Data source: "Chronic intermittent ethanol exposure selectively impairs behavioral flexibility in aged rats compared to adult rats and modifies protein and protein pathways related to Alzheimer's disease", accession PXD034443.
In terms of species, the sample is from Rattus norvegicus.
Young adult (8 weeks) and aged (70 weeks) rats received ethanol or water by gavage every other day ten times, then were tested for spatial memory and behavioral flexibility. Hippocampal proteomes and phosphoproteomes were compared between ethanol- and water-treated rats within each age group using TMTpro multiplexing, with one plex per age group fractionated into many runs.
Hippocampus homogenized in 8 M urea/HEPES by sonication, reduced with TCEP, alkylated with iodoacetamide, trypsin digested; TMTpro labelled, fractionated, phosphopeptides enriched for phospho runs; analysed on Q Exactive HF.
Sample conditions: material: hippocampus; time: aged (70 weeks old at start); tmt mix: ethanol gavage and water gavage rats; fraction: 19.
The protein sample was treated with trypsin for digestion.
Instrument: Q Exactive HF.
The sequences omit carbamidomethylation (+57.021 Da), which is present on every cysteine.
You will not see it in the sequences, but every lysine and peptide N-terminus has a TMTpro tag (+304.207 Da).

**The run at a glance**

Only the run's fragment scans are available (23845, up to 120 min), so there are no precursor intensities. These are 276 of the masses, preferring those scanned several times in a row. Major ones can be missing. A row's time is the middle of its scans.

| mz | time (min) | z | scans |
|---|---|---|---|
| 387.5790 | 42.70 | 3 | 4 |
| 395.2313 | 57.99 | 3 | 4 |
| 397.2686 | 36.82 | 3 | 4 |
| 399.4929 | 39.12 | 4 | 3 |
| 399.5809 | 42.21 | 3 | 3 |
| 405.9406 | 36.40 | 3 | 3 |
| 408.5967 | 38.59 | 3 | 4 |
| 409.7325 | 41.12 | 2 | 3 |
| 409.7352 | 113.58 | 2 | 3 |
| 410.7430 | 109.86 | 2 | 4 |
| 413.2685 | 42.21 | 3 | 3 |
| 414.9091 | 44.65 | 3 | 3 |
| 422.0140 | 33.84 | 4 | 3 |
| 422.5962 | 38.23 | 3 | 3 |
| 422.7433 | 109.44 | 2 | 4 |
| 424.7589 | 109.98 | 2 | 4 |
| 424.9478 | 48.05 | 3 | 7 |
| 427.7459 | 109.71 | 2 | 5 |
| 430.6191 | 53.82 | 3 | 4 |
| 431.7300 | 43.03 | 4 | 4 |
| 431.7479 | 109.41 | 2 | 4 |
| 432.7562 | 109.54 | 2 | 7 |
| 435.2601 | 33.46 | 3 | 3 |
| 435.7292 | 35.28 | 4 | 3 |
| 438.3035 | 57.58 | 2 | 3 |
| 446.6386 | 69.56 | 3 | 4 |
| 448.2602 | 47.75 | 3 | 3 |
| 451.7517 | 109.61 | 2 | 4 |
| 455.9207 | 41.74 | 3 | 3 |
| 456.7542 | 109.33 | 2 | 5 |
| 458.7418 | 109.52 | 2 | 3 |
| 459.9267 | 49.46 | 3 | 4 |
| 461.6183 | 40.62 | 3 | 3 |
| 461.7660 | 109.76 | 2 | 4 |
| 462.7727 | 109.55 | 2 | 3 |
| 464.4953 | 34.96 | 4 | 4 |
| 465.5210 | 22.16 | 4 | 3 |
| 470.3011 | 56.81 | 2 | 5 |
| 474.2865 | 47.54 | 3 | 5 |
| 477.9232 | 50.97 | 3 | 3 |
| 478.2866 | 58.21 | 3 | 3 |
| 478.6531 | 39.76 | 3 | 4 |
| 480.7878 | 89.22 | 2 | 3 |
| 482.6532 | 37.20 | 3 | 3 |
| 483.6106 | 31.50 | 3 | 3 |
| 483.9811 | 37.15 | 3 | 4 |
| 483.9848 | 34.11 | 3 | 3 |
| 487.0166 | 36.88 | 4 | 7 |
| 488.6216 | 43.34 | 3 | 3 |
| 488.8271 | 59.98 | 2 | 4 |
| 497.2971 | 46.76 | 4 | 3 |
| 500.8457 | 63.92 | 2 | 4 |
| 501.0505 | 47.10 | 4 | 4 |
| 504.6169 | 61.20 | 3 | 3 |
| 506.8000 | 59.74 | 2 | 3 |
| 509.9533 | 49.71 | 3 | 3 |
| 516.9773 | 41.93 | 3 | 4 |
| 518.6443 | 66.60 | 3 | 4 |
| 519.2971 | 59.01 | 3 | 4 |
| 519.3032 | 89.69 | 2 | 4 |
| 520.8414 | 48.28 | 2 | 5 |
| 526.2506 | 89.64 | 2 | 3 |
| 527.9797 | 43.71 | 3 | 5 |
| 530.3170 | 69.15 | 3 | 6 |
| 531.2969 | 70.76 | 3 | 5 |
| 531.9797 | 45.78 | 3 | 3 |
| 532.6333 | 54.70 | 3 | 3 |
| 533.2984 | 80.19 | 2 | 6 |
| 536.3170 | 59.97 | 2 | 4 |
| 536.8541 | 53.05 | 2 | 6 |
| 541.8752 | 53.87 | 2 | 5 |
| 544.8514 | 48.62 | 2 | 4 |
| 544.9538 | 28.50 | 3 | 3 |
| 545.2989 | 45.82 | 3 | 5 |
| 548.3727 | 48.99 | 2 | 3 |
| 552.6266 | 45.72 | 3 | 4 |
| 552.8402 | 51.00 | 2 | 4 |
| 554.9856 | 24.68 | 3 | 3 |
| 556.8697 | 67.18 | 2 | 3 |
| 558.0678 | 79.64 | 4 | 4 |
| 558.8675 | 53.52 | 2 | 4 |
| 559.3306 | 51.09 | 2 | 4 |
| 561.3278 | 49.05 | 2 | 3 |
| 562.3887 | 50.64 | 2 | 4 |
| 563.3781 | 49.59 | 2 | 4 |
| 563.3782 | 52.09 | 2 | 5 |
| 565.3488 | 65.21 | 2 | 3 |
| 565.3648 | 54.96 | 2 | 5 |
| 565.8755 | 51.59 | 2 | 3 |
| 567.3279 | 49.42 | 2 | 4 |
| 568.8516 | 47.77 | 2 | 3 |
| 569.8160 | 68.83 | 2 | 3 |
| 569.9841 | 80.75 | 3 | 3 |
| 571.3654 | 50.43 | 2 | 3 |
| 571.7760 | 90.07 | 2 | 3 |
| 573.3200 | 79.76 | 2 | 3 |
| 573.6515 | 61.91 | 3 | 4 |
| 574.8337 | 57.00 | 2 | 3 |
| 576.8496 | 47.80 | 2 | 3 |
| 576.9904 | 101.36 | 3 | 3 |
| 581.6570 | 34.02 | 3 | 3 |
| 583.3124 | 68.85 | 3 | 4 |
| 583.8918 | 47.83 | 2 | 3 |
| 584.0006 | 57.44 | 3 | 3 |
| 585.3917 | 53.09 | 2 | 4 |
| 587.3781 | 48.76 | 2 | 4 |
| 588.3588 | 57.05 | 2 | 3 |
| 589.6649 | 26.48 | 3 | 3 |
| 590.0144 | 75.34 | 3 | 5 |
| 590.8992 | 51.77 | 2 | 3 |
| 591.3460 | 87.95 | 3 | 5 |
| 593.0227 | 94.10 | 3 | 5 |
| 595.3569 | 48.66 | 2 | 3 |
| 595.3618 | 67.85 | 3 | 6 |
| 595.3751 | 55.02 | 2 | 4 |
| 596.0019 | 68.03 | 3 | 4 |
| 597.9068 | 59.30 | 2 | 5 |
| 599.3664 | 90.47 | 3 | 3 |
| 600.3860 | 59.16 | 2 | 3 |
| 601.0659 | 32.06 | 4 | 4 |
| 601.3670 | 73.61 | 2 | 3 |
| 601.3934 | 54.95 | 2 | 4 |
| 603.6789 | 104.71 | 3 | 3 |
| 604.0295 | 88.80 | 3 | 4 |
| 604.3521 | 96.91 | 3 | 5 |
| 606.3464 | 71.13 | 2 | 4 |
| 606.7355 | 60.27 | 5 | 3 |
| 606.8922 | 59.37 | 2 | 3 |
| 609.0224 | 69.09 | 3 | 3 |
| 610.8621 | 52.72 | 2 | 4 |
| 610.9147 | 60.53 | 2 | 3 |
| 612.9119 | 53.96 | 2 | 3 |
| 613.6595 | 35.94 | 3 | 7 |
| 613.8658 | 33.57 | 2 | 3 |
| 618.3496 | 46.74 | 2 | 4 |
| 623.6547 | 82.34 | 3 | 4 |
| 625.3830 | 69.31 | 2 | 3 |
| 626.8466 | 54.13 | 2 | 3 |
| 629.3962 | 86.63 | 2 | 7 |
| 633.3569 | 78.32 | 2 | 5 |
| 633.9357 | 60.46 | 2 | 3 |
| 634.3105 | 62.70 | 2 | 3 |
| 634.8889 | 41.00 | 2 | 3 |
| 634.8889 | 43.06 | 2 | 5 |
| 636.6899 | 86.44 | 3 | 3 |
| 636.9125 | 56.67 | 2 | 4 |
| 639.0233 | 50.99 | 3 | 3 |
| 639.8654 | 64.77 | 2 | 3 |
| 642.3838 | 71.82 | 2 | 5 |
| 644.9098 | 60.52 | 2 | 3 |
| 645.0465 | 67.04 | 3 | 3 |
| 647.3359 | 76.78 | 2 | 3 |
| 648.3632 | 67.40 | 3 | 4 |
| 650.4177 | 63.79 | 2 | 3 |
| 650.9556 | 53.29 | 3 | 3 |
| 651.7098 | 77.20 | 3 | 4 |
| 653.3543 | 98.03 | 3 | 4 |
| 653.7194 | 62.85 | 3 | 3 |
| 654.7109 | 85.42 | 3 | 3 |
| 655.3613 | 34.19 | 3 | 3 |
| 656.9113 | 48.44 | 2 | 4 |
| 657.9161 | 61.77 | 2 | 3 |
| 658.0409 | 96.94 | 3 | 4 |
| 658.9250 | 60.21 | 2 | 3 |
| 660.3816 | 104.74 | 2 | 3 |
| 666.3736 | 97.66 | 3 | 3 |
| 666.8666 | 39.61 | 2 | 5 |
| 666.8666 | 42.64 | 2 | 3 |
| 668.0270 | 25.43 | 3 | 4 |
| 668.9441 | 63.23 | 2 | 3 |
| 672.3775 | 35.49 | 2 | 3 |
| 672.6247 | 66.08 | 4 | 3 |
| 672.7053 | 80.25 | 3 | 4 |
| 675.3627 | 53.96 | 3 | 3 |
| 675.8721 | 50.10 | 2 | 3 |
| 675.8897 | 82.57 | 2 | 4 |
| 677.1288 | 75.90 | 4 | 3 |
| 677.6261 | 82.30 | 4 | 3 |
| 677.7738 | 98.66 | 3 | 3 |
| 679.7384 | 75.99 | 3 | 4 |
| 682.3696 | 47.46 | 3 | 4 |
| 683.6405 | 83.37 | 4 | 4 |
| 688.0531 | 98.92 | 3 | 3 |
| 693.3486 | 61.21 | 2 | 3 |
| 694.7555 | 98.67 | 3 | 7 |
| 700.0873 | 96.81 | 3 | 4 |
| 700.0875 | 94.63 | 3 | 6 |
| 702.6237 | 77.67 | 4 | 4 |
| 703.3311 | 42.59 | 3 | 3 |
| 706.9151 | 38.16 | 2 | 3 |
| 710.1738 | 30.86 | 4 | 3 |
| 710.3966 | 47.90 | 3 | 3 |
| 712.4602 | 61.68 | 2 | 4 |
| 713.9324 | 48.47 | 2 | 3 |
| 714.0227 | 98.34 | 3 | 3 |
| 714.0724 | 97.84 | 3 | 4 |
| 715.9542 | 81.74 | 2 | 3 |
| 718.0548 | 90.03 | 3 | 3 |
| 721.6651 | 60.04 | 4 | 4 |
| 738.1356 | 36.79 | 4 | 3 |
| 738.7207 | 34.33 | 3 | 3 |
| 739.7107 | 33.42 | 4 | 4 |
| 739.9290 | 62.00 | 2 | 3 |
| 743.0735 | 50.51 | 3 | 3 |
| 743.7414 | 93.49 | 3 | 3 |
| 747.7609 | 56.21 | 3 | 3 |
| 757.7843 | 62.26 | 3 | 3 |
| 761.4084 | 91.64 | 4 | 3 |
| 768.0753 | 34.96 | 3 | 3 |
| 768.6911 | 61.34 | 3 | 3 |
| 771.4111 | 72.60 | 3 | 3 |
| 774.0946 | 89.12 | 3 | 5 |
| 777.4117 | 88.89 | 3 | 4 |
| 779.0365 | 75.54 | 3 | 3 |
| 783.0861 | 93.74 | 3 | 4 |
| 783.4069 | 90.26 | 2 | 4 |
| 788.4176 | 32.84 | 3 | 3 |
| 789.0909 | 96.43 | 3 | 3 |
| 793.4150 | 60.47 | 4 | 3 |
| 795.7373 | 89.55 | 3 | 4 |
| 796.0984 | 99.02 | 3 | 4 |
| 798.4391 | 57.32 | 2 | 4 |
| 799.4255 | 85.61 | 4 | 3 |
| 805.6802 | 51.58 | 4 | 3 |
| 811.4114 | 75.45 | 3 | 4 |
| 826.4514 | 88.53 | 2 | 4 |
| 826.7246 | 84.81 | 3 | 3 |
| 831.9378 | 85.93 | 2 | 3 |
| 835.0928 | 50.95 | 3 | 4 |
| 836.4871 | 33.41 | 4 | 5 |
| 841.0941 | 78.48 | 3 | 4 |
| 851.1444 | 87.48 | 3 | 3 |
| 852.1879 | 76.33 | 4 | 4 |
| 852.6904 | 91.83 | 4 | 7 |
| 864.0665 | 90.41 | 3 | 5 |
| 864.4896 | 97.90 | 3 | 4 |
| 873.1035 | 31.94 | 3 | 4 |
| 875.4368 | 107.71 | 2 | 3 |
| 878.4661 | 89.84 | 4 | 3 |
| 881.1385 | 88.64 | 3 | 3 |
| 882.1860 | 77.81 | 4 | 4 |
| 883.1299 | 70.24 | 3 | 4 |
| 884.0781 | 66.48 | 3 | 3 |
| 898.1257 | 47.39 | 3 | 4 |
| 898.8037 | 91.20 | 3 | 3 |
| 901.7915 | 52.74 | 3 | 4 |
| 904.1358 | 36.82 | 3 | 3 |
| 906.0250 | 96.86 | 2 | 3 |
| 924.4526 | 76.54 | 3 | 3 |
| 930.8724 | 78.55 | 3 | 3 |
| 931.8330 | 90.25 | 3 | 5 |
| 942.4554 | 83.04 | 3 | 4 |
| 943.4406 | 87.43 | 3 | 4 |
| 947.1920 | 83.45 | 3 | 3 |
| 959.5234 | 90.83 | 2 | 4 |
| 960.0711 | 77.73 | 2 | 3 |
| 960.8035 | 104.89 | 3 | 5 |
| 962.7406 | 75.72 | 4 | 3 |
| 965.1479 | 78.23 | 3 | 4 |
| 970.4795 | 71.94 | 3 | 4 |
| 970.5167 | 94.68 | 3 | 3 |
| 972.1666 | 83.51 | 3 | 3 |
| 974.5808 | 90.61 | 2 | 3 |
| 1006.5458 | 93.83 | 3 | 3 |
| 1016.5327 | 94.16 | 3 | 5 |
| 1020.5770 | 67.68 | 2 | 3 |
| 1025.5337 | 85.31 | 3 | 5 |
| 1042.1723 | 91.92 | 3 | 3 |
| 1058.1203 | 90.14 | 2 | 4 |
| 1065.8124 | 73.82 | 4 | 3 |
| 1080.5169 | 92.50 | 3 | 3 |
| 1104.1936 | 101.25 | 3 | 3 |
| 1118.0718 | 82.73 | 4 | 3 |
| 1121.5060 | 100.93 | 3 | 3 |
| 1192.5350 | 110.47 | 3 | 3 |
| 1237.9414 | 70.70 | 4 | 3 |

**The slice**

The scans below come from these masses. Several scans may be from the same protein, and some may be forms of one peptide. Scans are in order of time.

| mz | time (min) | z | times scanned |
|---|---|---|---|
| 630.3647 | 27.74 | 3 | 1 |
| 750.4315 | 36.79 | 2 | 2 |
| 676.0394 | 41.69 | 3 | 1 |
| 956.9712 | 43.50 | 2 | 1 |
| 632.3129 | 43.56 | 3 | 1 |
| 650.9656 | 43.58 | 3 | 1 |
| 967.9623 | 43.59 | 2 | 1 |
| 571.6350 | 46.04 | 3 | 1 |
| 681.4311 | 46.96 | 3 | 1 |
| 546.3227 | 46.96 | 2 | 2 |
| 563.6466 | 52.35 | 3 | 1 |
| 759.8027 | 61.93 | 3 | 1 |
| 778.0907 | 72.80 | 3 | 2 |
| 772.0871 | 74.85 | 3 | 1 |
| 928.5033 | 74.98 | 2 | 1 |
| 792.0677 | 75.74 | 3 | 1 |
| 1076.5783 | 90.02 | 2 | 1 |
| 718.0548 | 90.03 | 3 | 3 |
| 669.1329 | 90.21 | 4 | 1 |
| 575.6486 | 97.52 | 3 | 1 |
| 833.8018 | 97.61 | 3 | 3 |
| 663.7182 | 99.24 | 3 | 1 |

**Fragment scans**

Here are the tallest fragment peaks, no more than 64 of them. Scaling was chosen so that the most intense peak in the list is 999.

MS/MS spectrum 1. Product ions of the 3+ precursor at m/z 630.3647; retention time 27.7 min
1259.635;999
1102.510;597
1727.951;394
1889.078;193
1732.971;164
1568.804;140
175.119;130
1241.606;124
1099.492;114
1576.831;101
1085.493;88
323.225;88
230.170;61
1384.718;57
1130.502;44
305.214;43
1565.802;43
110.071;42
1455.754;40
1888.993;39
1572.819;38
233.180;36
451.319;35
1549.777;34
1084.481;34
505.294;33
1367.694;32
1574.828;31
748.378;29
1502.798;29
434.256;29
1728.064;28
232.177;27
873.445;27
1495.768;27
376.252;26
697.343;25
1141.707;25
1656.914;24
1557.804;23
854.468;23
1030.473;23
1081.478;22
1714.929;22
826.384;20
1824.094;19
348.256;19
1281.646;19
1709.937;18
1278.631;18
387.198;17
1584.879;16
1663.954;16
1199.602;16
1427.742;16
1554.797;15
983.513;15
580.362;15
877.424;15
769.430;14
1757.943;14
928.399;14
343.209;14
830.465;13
Peak identities:
  451.319 y1
  580.362 y2
  1141.707 y4
  376.252 b1
  748.378 b4
  877.424 b5
  348.256 a1
  1889.078 precursor
  305.214 intact tag
Best match: AQEDEKEK (high)

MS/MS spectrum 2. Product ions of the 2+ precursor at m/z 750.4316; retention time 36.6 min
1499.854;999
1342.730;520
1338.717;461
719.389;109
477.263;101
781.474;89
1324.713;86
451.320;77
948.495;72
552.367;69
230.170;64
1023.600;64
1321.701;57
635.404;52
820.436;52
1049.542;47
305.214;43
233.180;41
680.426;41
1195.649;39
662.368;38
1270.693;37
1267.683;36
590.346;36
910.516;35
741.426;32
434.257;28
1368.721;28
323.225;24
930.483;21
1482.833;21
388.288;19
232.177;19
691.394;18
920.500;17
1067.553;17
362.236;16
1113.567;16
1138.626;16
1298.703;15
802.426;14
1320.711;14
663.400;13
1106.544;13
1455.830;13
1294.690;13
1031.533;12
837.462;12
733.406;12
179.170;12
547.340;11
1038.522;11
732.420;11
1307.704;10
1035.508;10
Peak identities:
  451.320 y1
  552.367 y2
  680.426 y3
  781.474 y4
  910.516 y5
  1023.600 y6
  1138.626 y7
  362.236 b1
  477.263 b2
  590.346 b3
  719.389 b4
  820.436 b5
  948.495 b6
  1049.542 b7
  663.400 y3-NH3
  802.426 b5-H2O
  930.483 b6-H2O
  1031.533 b7-H2O
  691.394 a4
  920.500 a6
  741.426 precursor-H2O++
  1499.854 precursor
  305.214 intact tag
Best match: GDLETQTK (very high)

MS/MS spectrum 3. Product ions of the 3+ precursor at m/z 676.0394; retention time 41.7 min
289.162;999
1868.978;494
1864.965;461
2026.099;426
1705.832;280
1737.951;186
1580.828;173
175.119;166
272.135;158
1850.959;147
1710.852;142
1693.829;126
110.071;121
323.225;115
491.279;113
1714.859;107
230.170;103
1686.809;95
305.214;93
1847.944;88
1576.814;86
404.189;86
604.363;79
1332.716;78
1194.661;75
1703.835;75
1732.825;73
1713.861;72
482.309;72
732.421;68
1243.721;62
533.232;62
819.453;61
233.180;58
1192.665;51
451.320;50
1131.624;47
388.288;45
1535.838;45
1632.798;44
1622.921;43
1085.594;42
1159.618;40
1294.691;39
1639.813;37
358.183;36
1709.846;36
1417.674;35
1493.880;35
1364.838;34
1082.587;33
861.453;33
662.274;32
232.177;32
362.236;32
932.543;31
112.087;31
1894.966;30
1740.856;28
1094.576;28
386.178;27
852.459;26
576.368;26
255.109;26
Peak identities:
  175.119 y1
  289.162 y2
  404.189 y3
  533.232 y4
  662.274 y5
  1094.576 y6
  1294.691 y8
  1535.838 y10
  362.236 b1
  491.279 b2
  604.363 b3
  732.421 b4
  819.453 b5
  932.543 b6
  1364.838 b7
  1493.880 b8
  1622.921 b9
  1737.951 b10
  272.135 y2-NH3
  386.178 y3-H2O
  576.368 a3
  2026.099 precursor
  112.087 immonium R-NH3
  305.214 intact tag
Best match: GEIQSLKEEN[Deamidated]NR (very high)

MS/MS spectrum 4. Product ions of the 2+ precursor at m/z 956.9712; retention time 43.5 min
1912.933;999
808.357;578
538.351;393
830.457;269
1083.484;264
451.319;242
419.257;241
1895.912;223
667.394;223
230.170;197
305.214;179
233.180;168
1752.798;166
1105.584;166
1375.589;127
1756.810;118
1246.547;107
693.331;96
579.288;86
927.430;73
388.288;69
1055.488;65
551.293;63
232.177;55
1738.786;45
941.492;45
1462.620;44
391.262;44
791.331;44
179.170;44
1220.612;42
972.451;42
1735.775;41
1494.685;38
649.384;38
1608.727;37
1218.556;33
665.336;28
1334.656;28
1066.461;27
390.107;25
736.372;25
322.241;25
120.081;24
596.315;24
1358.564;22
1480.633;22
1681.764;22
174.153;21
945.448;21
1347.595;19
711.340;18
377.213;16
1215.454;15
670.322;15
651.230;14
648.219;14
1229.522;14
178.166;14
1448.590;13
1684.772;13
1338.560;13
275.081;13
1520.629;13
Peak identities:
  451.319 y1
  538.351 y2
  667.394 y3
  830.457 y4
  1105.584 y6
  1220.612 y7
  1334.656 y8
  1494.685 y9
  419.257 b1
  579.288 b2
  693.331 b3
  808.357 b4
  1083.484 b6
  1246.547 b7
  1375.589 b8
  1462.620 b9
  649.384 y3-H2O
  941.492 y5-NH3
  791.331 b4-NH3
  1066.461 b6-NH3
  1229.522 b7-NH3
  1358.564 b8-NH3
  391.262 a1
  551.293 a2
  665.336 a3
  1055.488 a6
  1218.556 a7
  1347.595 a8
  1912.933 precursor
  275.081 CN internal
  390.107 CND internal
  120.081 immonium F
  305.214 intact tag
Best match: NCNDFQYESK (very high)

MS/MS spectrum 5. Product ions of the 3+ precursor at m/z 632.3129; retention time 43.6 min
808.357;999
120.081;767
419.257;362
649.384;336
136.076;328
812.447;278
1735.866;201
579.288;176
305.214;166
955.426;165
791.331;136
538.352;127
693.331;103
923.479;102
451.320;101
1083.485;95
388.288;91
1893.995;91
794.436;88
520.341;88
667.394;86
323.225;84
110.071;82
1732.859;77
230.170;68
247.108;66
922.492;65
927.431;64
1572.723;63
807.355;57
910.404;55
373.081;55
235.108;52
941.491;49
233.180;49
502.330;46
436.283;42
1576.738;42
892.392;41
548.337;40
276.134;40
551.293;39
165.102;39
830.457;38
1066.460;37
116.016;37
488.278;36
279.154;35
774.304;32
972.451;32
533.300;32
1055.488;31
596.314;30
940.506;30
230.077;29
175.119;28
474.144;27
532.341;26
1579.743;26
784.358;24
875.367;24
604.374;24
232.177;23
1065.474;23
Compared with scan 4, the neutral mass is about 18.01 Da lighter. Shared peaks include that scan's b1, b2, b3, b4, b6, y1 and y2. Shifted by that mass: scan 4's y3 to 649.384, y4 to 812.447.
Peak identities:
  451.320 y1
  538.352 y2
  649.384 y3
  812.447 y4
  940.506 y5
  419.257 b1
  579.288 b2
  693.331 b3
  808.357 b4
  955.426 b5
  1083.485 b6
  520.341 y2-H2O
  794.436 y4-H2O
  922.492 y5-H2O
  923.479 y5-NH3
  791.331 b4-NH3
  1065.474 b6-H2O
  1066.460 b6-NH3
  551.293 a2
  927.431 a5
  1055.488 a6
  230.077 ND internal
  276.134 FQ internal
  120.081 immonium F
  136.076 immonium Y
  305.214 intact tag
Best match: NCNDFQYE[Dehydrated]SK (low) or NCNDFQYES[Dehydrated]K (very low)
Same sequence; the site is what is uncertain.

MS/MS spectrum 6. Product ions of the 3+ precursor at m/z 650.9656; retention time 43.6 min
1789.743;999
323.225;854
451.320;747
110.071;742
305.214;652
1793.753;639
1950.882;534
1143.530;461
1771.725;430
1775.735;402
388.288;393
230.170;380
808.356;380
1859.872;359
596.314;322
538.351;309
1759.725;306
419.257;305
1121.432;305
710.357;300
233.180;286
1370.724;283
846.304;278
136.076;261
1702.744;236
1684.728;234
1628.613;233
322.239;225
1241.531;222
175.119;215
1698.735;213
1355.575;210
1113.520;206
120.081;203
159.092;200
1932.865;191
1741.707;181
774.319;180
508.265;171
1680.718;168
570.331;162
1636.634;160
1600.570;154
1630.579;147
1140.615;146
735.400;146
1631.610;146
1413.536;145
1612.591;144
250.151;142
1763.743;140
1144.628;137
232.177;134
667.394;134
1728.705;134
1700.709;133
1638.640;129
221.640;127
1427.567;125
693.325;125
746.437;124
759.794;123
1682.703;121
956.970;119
Relative to scan 4, the neutral mass is about 37.95 Da heavier. Shared peaks include that scan's b1, b3, y1, y2 and y3. Moved by the same mass: scan 4's b4 to 846.304, b6 to 1121.432, b8 to 1413.536.
Peak identities:
  451.320 y1
  538.351 y2
  667.394 y3
  419.257 b1
  693.325 b3
  846.304 b4
  1121.432 b6
  1413.536 b8
  1241.531 y7-NH3
  1355.575 y8-NH3
  1950.882 precursor
  120.081 immonium F
  136.076 immonium Y
  305.214 intact tag
Best match: NCNDFQYESK + a calcium ion in place of two protons (+37.947 Da) (site open) (high)

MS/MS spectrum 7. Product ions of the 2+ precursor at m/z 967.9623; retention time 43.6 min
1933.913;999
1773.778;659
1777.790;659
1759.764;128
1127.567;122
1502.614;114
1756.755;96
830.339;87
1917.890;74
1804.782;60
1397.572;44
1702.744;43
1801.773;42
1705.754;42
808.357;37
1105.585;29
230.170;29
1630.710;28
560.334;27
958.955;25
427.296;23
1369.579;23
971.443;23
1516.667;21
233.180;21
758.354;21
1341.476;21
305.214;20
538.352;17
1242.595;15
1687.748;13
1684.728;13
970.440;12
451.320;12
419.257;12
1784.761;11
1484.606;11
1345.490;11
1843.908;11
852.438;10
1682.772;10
Peak identities:
  451.320 y1
  538.352 y2
  852.438 y4
  1127.567 y6
  1242.595 y7
  1516.667 y9
  419.257 b1
  808.357 b4
  1397.572 b8
  1484.606 b9
  1369.579 a8
  958.955 precursor-H2O++
  305.214 intact tag
Best match: NCNDFQYESK plus a sodium ion in place of a proton (+21.982 Da), site not determined (low)

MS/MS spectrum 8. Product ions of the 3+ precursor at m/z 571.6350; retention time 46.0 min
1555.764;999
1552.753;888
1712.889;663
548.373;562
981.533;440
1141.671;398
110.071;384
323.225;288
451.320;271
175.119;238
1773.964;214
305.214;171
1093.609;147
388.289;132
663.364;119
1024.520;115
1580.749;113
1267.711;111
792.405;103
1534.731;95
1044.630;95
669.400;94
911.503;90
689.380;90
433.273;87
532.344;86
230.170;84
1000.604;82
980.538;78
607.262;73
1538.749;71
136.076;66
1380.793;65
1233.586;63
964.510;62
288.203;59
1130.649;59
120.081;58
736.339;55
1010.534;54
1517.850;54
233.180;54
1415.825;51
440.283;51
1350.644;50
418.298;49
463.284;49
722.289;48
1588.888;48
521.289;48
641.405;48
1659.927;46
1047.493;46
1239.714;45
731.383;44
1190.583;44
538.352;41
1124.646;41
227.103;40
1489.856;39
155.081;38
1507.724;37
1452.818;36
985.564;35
Peak identities: none made
Best match: no reliable match

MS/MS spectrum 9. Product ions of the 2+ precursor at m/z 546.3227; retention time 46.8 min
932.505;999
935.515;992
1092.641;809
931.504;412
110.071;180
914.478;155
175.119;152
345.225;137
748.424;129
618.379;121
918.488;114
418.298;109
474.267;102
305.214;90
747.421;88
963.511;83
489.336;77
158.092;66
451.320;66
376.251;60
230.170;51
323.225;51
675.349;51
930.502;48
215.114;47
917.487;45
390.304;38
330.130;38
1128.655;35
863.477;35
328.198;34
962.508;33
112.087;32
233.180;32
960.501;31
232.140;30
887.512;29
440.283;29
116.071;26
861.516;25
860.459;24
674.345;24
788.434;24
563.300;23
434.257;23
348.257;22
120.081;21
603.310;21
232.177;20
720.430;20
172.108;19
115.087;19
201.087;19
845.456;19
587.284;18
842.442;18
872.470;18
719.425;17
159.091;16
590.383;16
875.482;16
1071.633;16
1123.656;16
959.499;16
Peak identities:
  175.119 y1
  232.140 y2
  345.225 y3
  474.267 y4
  603.310 y5
  674.345 y6
  418.298 b1
  489.336 b2
  618.379 b3
  747.421 b4
  158.092 y1-NH3
  215.114 y2-NH3
  328.198 y3-NH3
  390.304 a1
  590.383 a3
  719.425 a4
  112.087 immonium R-NH3
  305.214 intact tag
Best match: LAEELGR (high) or IAEELGR (very low)
The I/L forms fit the peaks equally well.

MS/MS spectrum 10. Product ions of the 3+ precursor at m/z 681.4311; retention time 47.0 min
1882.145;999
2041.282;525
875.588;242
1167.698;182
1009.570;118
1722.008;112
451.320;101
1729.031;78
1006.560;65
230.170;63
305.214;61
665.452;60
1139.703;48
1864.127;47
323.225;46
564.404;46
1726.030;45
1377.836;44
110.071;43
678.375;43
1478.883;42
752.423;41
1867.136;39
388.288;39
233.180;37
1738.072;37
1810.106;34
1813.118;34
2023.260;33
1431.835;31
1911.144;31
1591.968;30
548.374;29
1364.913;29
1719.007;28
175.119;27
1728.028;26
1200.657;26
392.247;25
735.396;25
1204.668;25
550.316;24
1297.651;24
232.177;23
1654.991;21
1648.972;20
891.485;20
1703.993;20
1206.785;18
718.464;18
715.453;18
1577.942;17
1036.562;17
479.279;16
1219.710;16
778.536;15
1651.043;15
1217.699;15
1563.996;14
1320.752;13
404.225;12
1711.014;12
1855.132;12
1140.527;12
Peak identities:
  451.320 y1
  564.404 y2
  665.452 y3
  778.536 y4
  875.588 y5
  1364.913 y7
  1563.996 y9
  1651.043 y10
  392.247 b1
  479.279 b2
  550.316 b3
  678.375 b4
  735.396 b5
  1167.698 b6
  1377.836 b8
  1478.883 b9
  1591.968 b10
  1139.703 a6
  305.214 intact tag
Best match: SSAQGKPLTLK (very high)

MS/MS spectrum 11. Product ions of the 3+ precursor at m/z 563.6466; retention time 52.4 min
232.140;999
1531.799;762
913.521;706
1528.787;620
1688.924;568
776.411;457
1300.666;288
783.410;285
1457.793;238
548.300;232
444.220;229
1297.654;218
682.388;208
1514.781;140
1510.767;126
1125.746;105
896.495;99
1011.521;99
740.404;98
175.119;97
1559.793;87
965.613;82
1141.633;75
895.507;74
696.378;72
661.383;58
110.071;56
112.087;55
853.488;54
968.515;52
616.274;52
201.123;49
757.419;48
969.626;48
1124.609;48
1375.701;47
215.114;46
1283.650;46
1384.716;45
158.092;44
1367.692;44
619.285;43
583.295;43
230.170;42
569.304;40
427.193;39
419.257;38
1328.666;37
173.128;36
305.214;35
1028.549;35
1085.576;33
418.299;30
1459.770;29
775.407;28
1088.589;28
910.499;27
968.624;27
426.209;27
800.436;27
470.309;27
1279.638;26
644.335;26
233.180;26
Peak identities:
  175.119 y1
  232.140 y2
  444.220 y4
  800.436 y7
  913.521 y8
  1028.549 y9
  1141.633 y10
  419.257 b2
  548.300 b3
  661.383 b4
  776.411 b5
  1457.793 b11
  158.092 y1-NH3
  215.114 y2-NH3
  426.209 y4-H2O
  427.193 y4-NH3
  583.295 y5-NH3
  696.378 y6-NH3
  783.410 y7-NH3
  895.507 y8-H2O
  896.495 y8-NH3
  1011.521 y9-NH3
  1124.609 y10-NH3
  1688.924 precursor
  173.128 IS-CO internal
  201.123 IS internal
  470.309 ISLR internal
  112.087 immonium R-NH3
  305.214 intact tag
Best match: GGELDISLRPDGR (very high)

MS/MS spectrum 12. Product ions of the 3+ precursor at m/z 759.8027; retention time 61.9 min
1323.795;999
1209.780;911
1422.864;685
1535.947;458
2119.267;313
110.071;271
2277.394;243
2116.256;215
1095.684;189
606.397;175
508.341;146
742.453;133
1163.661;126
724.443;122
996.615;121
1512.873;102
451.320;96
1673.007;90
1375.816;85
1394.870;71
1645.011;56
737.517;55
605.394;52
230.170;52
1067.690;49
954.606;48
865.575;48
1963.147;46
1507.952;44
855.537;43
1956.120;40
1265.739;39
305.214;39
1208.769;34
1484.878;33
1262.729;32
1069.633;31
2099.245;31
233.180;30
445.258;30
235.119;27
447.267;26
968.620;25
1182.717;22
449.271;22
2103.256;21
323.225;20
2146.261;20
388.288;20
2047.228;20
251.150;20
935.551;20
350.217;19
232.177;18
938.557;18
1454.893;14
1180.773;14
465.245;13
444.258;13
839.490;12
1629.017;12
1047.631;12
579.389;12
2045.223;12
Peak identities:
  451.320 y1
  508.341 y2
  605.394 y3
  742.453 y4
  855.537 y5
  954.606 y6
  1069.633 y7
  1182.717 y8
  737.517 b1
  865.575 b2
  996.615 b3
  1095.684 b4
  1208.769 b5
  1323.795 b6
  1422.864 b7
  1535.947 b8
  1673.007 b9
  724.443 y4-H2O
  968.620 a3
  1067.690 a4
  1180.773 a5
  1394.870 a7
  1507.952 a8
  1645.011 a9
  2277.394 precursor
  235.119 HP internal
  251.150 LH internal
  350.217 VLH internal
  465.245 DVLH internal
  110.071 immonium H
  305.214 intact tag
Best match: KQMVIDVLHPGK (very high)

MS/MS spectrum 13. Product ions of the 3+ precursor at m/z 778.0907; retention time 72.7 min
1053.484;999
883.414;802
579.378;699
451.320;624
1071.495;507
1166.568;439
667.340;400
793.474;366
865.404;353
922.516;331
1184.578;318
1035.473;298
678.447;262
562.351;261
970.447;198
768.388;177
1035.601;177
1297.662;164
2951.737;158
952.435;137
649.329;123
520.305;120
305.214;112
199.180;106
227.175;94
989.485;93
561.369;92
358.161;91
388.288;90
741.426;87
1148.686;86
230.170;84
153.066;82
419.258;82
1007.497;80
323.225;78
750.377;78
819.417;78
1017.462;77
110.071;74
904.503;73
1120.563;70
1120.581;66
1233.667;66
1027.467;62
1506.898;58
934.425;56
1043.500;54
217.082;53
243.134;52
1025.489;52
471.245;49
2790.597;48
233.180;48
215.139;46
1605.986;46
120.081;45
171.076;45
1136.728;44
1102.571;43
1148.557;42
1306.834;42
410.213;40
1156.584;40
Peak identities:
  451.320 y1
  579.378 y2
  678.447 y3
  793.474 y4
  922.516 y5
  1035.601 y6
  1148.686 y7
  419.258 b1
  520.305 b2
  667.340 b3
  768.388 b4
  883.414 b5
  970.447 b6
  1071.495 b7
  1184.578 b8
  1297.662 b9
  561.369 y2-H2O
  562.351 y2-NH3
  904.503 y5-H2O
  649.329 b3-H2O
  750.377 b4-H2O
  819.417 b5-CH4SO
  865.404 b5-H2O
  952.435 b6-H2O
  1007.497 b7-CH4SO
  1053.484 b7-H2O
  1120.581 b8-CH4SO
  1166.568 b8-H2O
  1233.667 b9-CH4SO
  1043.500 a7
  1156.584 a8
  199.180 IL-CO internal
  215.139 TI internal
  217.082 TD internal
  227.175 IL internal
  243.134 LE internal
  358.161 LED internal
  471.245 LLED internal
  305.214 intact tag
Best match: NTM[Oxidation]TDSTILLEDVQK (very high)

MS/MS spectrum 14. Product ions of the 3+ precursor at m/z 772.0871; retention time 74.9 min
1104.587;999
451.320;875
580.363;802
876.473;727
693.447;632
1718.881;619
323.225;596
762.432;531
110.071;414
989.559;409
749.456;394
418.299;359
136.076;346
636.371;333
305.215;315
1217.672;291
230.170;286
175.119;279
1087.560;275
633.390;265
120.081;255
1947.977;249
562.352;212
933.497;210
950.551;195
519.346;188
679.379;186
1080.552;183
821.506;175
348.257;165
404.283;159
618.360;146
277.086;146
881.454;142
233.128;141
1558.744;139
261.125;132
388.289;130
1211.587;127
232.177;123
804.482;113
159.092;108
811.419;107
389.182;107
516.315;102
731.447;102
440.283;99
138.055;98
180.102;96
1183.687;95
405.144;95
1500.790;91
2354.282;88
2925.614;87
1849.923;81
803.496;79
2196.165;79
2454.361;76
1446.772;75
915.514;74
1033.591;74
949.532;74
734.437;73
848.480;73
Peak identities:
  451.320 y1
  580.363 y2
  693.447 y3
  821.506 y4
  950.551 y5
  418.299 b1
  519.346 b2
  633.390 b3
  762.432 b4
  876.473 b5
  989.559 b6
  1104.587 b7
  1217.672 b8
  562.352 y2-H2O
  803.496 y4-H2O
  804.482 y4-NH3
  1033.591 y6-CH4SO
  1080.552 y6-NH3
  1087.560 b7-NH3
  734.437 a4
  848.480 a5
  261.125 LM[Oxidation] internal
  277.086 M[Oxidation]E internal
  405.144 M[Oxidation]EQ internal
  305.215 intact tag
Best match: LTNENLDLM[Oxidation]EQLEK (very high)

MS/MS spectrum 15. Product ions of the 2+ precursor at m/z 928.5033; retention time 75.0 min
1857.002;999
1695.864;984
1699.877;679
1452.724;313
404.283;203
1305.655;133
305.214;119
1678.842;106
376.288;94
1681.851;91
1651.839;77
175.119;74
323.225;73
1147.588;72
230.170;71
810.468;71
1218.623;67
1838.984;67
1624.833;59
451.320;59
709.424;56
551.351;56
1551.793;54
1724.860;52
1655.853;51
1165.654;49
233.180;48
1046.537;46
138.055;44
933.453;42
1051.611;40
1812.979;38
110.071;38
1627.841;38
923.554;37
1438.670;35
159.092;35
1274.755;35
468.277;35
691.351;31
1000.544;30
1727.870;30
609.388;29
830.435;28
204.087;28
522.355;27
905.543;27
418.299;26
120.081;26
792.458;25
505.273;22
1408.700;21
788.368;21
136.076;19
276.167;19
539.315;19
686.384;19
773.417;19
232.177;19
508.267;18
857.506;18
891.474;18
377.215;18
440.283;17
Peak identities:
  175.119 y1
  276.167 y2
  377.215 y3
  505.273 y4
  691.351 y5
  933.453 y7
  1046.537 y8
  1147.588 y9
  1218.623 y10
  1305.655 y11
  1452.724 y12
  404.283 b1
  551.351 b2
  709.424 b4
  810.468 b5
  923.554 b6
  1051.611 b7
  1165.654 b8
  788.368 y6-NH3
  792.458 b5-H2O
  905.543 b6-H2O
  376.288 a1
  120.081 immonium F
  159.092 immonium W
  305.214 intact tag
Best match: VFSATLQNWQTTR (very high)

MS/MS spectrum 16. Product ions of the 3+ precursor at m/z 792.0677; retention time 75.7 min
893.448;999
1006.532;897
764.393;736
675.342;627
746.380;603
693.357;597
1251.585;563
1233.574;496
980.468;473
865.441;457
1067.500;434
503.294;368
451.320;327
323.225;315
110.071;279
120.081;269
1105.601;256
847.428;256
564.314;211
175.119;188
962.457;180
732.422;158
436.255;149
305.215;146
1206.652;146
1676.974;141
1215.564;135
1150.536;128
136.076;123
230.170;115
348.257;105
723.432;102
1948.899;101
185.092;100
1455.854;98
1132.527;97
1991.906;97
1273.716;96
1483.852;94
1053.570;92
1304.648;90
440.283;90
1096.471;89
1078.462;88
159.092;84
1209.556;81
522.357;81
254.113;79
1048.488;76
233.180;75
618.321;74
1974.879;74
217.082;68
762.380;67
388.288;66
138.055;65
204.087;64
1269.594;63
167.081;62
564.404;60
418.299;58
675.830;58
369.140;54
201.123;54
Peak identities:
  175.119 y1
  503.294 y4
  618.321 y5
  675.342 y6
  746.380 y7
  893.448 y8
  1006.532 y9
  1105.601 y10
  1206.652 y11
  436.255 b1
  564.314 b2
  693.357 b3
  764.393 b4
  865.441 b5
  980.468 b6
  1067.500 b7
  1269.594 b9
  847.428 b5-H2O
  962.457 b6-H2O
  1150.536 b8-H2O
  1251.585 b9-H2O
  201.123 TV internal
  217.082 TD internal
  120.081 immonium F
  305.215 intact tag
Best match: MQEATDSTTVIFAGDTNLR (very high)

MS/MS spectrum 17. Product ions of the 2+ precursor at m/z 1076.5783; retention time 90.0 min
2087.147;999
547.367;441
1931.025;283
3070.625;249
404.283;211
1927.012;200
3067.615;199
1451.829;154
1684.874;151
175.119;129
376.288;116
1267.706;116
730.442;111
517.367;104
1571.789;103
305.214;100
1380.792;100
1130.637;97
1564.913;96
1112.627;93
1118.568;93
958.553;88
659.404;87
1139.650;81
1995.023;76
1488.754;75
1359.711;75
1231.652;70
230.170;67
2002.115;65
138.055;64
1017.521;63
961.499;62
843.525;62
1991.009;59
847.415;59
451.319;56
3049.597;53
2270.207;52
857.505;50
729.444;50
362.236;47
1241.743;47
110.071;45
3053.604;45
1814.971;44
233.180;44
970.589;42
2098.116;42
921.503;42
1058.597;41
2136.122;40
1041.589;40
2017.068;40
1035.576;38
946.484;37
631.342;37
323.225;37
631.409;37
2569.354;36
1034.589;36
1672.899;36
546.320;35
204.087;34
Peak identities:
  175.119 y1
  631.342 y5
  847.415 y7
  946.484 y8
  1017.521 y9
  1118.568 y10
  1231.652 y11
  1359.711 y12
  1488.754 y13
  404.283 b1
  517.367 b2
  921.503 b5
  1034.589 b6
  1571.789 y14-CH4SO
  1684.874 y15-CH4SO
  729.444 b4-CH4SO
  857.505 b5-CH4SO
  970.589 b6-CH4SO
  1241.743 b9-CH4SO
  1814.971 b14-CH4SO
  376.288 a1
  305.214 intact tag
Best match: VLM[Oxidation]EQLTAVSEELDVR (very high)

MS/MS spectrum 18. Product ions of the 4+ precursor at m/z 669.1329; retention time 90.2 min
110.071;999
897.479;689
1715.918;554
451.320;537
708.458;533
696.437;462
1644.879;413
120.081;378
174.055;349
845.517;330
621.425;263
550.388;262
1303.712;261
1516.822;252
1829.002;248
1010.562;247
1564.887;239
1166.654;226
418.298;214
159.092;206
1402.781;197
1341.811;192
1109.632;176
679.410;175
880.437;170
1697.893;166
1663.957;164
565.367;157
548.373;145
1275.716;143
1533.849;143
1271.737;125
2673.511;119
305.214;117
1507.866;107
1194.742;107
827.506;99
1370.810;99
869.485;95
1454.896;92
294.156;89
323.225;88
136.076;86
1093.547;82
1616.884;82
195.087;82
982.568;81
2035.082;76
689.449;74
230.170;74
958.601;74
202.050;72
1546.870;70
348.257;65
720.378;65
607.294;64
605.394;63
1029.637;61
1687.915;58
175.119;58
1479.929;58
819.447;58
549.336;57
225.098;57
Peak identities:
  451.320 y1
  550.388 y2
  621.425 y3
  708.458 y4
  845.517 y5
  958.601 y6
  1029.637 y7
  1271.737 y9
  1370.810 y10
  1507.866 y11
  1564.887 y12
  1663.957 y13
  418.298 b1
  565.367 b2
  679.410 b3
  897.479 b4
  1010.562 b5
  1109.632 b6
  1166.654 b7
  1303.712 b8
  1402.781 b9
  1516.822 b10
  1644.879 b11
  1715.918 b12
  1829.002 b13
  827.506 y5-H2O
  1546.870 y12-H2O
  1697.893 b12-H2O
  2035.082 b15-H2O
  869.485 a4
  982.568 a5
  1275.716 a8
  1616.884 a11
  1687.915 a12
  2673.511 precursor
  195.087 GH internal
  225.098 HS internal
  294.156 VGH internal
  110.071 immonium H
  120.081 immonium F
  159.092 immonium W
  305.214 intact tag
Best match: LFNW[Dioxidation]IVGHVNQALHSAVK (high)

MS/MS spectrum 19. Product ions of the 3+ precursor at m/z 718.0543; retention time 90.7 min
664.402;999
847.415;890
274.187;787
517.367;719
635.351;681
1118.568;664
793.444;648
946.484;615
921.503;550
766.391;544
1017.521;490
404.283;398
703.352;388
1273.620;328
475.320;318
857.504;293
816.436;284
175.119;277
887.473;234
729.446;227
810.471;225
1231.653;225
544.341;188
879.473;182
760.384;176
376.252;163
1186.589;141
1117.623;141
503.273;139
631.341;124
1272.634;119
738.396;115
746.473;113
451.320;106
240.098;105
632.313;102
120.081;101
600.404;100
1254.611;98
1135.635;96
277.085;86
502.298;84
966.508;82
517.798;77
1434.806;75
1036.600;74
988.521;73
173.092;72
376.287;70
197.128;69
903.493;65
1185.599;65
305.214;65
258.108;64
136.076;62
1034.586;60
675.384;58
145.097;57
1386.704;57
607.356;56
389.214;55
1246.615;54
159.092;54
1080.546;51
The same neutral mass as scan 17, at another charge. Shared peaks include that scan's b6, y1, y5, y7, y8, y9, y10 and y11.
Peak identities:
  175.119 y1
  274.187 y2
  389.214 y3
  502.298 y4
  631.341 y5
  760.384 y6
  847.415 y7
  946.484 y8
  1017.521 y9
  1118.568 y10
  1231.653 y11
  404.283 b1
  517.367 b2
  664.402 b3
  793.444 b4
  921.503 b5
  1034.586 b6
  1135.635 b7
  600.404 b3-CH4SO
  729.446 b4-CH4SO
  857.504 b5-CH4SO
  903.493 b5-H2O
  1117.623 b7-H2O
  376.287 a1
  145.097 TA-CO internal
  173.092 TA internal
  240.098 EQ-H2O internal
  258.108 EQ internal
  277.085 M[Oxidation]E internal
  305.214 intact tag
Best match: VLM[Oxidation]EQLTAVSEELDVR (very high)

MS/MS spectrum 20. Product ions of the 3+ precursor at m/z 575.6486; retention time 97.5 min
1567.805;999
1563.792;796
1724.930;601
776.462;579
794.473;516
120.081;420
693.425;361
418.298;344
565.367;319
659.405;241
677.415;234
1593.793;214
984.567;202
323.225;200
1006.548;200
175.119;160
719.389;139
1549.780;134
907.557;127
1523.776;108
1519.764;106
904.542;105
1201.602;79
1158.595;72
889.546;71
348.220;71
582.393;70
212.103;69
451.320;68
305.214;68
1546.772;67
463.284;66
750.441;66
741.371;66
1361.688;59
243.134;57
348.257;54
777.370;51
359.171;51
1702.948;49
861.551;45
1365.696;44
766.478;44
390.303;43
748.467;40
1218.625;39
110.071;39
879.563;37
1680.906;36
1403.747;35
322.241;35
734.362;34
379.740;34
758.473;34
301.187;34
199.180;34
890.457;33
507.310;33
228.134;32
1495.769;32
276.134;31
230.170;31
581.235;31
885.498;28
Peak identities: none made
Best match: no confident match

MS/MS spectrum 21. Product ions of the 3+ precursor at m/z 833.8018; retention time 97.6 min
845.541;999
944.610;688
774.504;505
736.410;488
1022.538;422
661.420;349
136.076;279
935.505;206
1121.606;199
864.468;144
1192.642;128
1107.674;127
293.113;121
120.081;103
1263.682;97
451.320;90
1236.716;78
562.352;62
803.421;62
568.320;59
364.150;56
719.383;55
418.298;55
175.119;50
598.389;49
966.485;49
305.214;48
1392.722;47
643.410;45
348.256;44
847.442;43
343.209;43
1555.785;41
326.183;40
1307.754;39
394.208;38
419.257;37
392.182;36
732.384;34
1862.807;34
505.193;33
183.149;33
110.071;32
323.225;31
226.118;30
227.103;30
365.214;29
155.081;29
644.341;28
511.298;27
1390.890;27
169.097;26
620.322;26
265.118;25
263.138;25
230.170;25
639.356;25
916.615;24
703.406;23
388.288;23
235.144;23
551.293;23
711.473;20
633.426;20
Peak identities:
  175.119 y1
  343.209 y3
  511.298 y5
  568.320 y6
  639.356 y7
  736.410 y8
  864.468 y9
  935.505 y10
  1022.538 y11
  1121.606 y12
  1192.642 y13
  1263.682 y14
  1392.722 y15
  1555.785 y16
  418.298 b1
  562.352 b3
  661.420 b4
  774.504 b5
  845.541 b6
  944.610 b7
  1107.674 b8
  1236.716 b9
  1307.754 b10
  326.183 y3-NH3
  551.293 y6-NH3
  719.383 y8-NH3
  847.442 y9-NH3
  643.410 b4-H2O
  633.426 a4
  916.615 a7
  155.081 GP internal
  169.097 PA internal
  226.118 QP internal
  235.144 VY-CO internal
  263.138 VY internal
  265.118 YE-CO internal
  293.113 YE internal
  364.150 YEA internal
  392.182 VYE internal
  394.208 PAGPA internal
  136.076 immonium Y
  305.214 intact tag
Best match: IGSVLAVYEAAVSAQPAGPAPAR (very high)

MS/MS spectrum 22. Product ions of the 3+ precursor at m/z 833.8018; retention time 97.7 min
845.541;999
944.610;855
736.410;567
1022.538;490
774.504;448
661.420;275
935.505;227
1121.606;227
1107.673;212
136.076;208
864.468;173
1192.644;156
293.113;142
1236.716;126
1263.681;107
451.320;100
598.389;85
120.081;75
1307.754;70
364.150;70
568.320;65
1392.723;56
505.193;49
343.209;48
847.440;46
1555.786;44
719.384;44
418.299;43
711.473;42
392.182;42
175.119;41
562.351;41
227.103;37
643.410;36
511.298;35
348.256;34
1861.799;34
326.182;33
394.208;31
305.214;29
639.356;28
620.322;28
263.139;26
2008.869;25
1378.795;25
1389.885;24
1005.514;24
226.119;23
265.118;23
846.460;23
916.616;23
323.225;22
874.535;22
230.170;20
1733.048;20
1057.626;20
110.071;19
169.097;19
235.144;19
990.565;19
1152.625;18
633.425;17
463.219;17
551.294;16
Same precursor as scan 21 and at about the same time. Shared peaks include scan 21's y9, y10, y11, y12, y13, y14, y15 and y16.
Peak identities:
  175.119 y1
  343.209 y3
  511.298 y5
  568.320 y6
  639.356 y7
  736.410 y8
  864.468 y9
  935.505 y10
  1022.538 y11
  1121.606 y12
  1192.644 y13
  1263.681 y14
  1392.723 y15
  1555.786 y16
  418.299 b1
  562.351 b3
  661.420 b4
  774.504 b5
  845.541 b6
  944.610 b7
  1107.673 b8
  1236.716 b9
  1307.754 b10
  1378.795 b11
  326.182 y3-NH3
  551.294 y6-NH3
  719.384 y8-NH3
  847.440 y9-NH3
  1005.514 y11-NH3
  643.410 b4-H2O
  633.425 a4
  916.616 a7
  169.097 PA internal
  226.119 QP internal
  235.144 VY-CO internal
  263.139 VY internal
  265.118 YE-CO internal
  293.113 YE internal
  364.150 YEA internal
  392.182 VYE internal
  394.208 PAGPA internal
  463.219 AVYE internal
  136.076 immonium Y
  305.214 intact tag
Best match: IGSVLAVYEAAVSAQPAGPAPAR (very high)

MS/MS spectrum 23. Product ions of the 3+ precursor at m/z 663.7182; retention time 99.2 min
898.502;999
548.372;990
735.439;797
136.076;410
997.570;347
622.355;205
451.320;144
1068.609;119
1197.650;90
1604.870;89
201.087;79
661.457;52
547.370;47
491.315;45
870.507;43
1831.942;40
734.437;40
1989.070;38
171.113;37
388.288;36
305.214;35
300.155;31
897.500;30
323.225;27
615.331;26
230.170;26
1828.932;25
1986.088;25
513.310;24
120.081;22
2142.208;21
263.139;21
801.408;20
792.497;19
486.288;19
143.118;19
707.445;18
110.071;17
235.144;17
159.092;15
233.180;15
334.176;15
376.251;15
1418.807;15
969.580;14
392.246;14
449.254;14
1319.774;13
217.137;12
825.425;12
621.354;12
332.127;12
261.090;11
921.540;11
Peak identities:
  451.320 y1
  548.372 y2
  661.457 y3
  792.497 y4
  921.540 y5
  392.246 b1
  491.315 b2
  622.355 b3
  735.439 b4
  898.502 b5
  997.570 b6
  1068.609 b7
  1197.650 b8
  707.445 a4
  870.507 a5
  969.580 a6
  143.118 VA-CO internal
  171.113 VA internal
  201.087 AE internal
  235.144 YV-CO internal
  261.090 EM internal
  263.139 YV internal
  300.155 VAE internal
  332.127 AEM internal
  334.176 YVA internal
  136.076 immonium Y
  305.214 intact tag
Best match: SVMLYVAEMIPK (very high)

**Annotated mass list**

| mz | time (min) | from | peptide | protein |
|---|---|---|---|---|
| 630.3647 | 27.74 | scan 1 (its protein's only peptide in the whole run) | AQEDEKEK | Nek1 (rests on one peptide) |
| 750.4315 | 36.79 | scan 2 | GDLETQTK | Clip1 |
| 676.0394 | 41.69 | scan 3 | GEIQSLKEEN[Deamidated]NR | Myo5a |
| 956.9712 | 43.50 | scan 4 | NCNDFQYESK | Ywhah |
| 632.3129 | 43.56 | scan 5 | NCNDFQYE[Dehydrated]SK (uncertain) | Ywhah, if the peptide is right |
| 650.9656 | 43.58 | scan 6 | NCNDFQYESK plus a calcium ion in place of two protons (+37.947 Da), site not determined | Ywhah |
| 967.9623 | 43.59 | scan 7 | NCNDFQYESK plus a sodium ion in place of a proton (+21.982 Da), site not determined (only a guess) | Ywhah, if the peptide is right |
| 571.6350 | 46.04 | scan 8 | unassigned | - |
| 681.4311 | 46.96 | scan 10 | SSAQGKPLTLK | Rangap1 |
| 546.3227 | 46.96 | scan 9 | LAEELGR | Clip1 (or a close relative) |
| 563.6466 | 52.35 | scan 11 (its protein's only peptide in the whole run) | GGELDISLRPDGR | Pbld (rests on one peptide) |
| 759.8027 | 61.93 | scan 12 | KQMVIDVLHPGK | Rps24 |
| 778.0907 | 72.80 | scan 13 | NTM[Oxidation]TDSTILLEDVQK | Myo5a |
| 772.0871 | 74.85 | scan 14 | LTNENLDLM[Oxidation]EQLEK | Myo5a |
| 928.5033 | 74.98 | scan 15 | VFSATLQNWQTTR | Xpot |
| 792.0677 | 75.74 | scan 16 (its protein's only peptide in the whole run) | MQEATDSTTVIFAGDTNLR | Tdp2 (rests on one peptide) |
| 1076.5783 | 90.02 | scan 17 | VLM[Oxidation]EQLTAVSEELDVR | Myo5a |
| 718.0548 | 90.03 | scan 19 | VLM[Oxidation]EQLTAVSEELDVR | Myo5a |
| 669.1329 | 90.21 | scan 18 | LFNW[Dioxidation]IVGHVNQALHSAVK | Myo5a |
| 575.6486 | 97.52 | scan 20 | unassigned | - |
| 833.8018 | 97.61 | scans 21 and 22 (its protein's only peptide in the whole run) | IGSVLAVYEAAVSAQPAGPAPAR | Ctdp1 (rests on one peptide) |
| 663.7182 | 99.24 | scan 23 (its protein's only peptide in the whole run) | SVMLYVAEMIPK | Srp19 (rests on one peptide) |

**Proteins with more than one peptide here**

- Scans 2 and 9: 2 peptides of CAP-Gly domain-containing linker protein 1 (Clip1, Q9JK25). These scans cover residues 452-459 and 1055-1061 of its 1320 residues. 1 of the peptides could also come from a close relative.
- Scans 3, 13, 14, 17, 18 and 19: 5 peptides of Unconventional myosin-Va (Myo5a, Q9QYF3). These scans cover residues 411-428, 1247-1262, 1287-1301, 1342-1353 and 1381-1394 of its 1828 residues.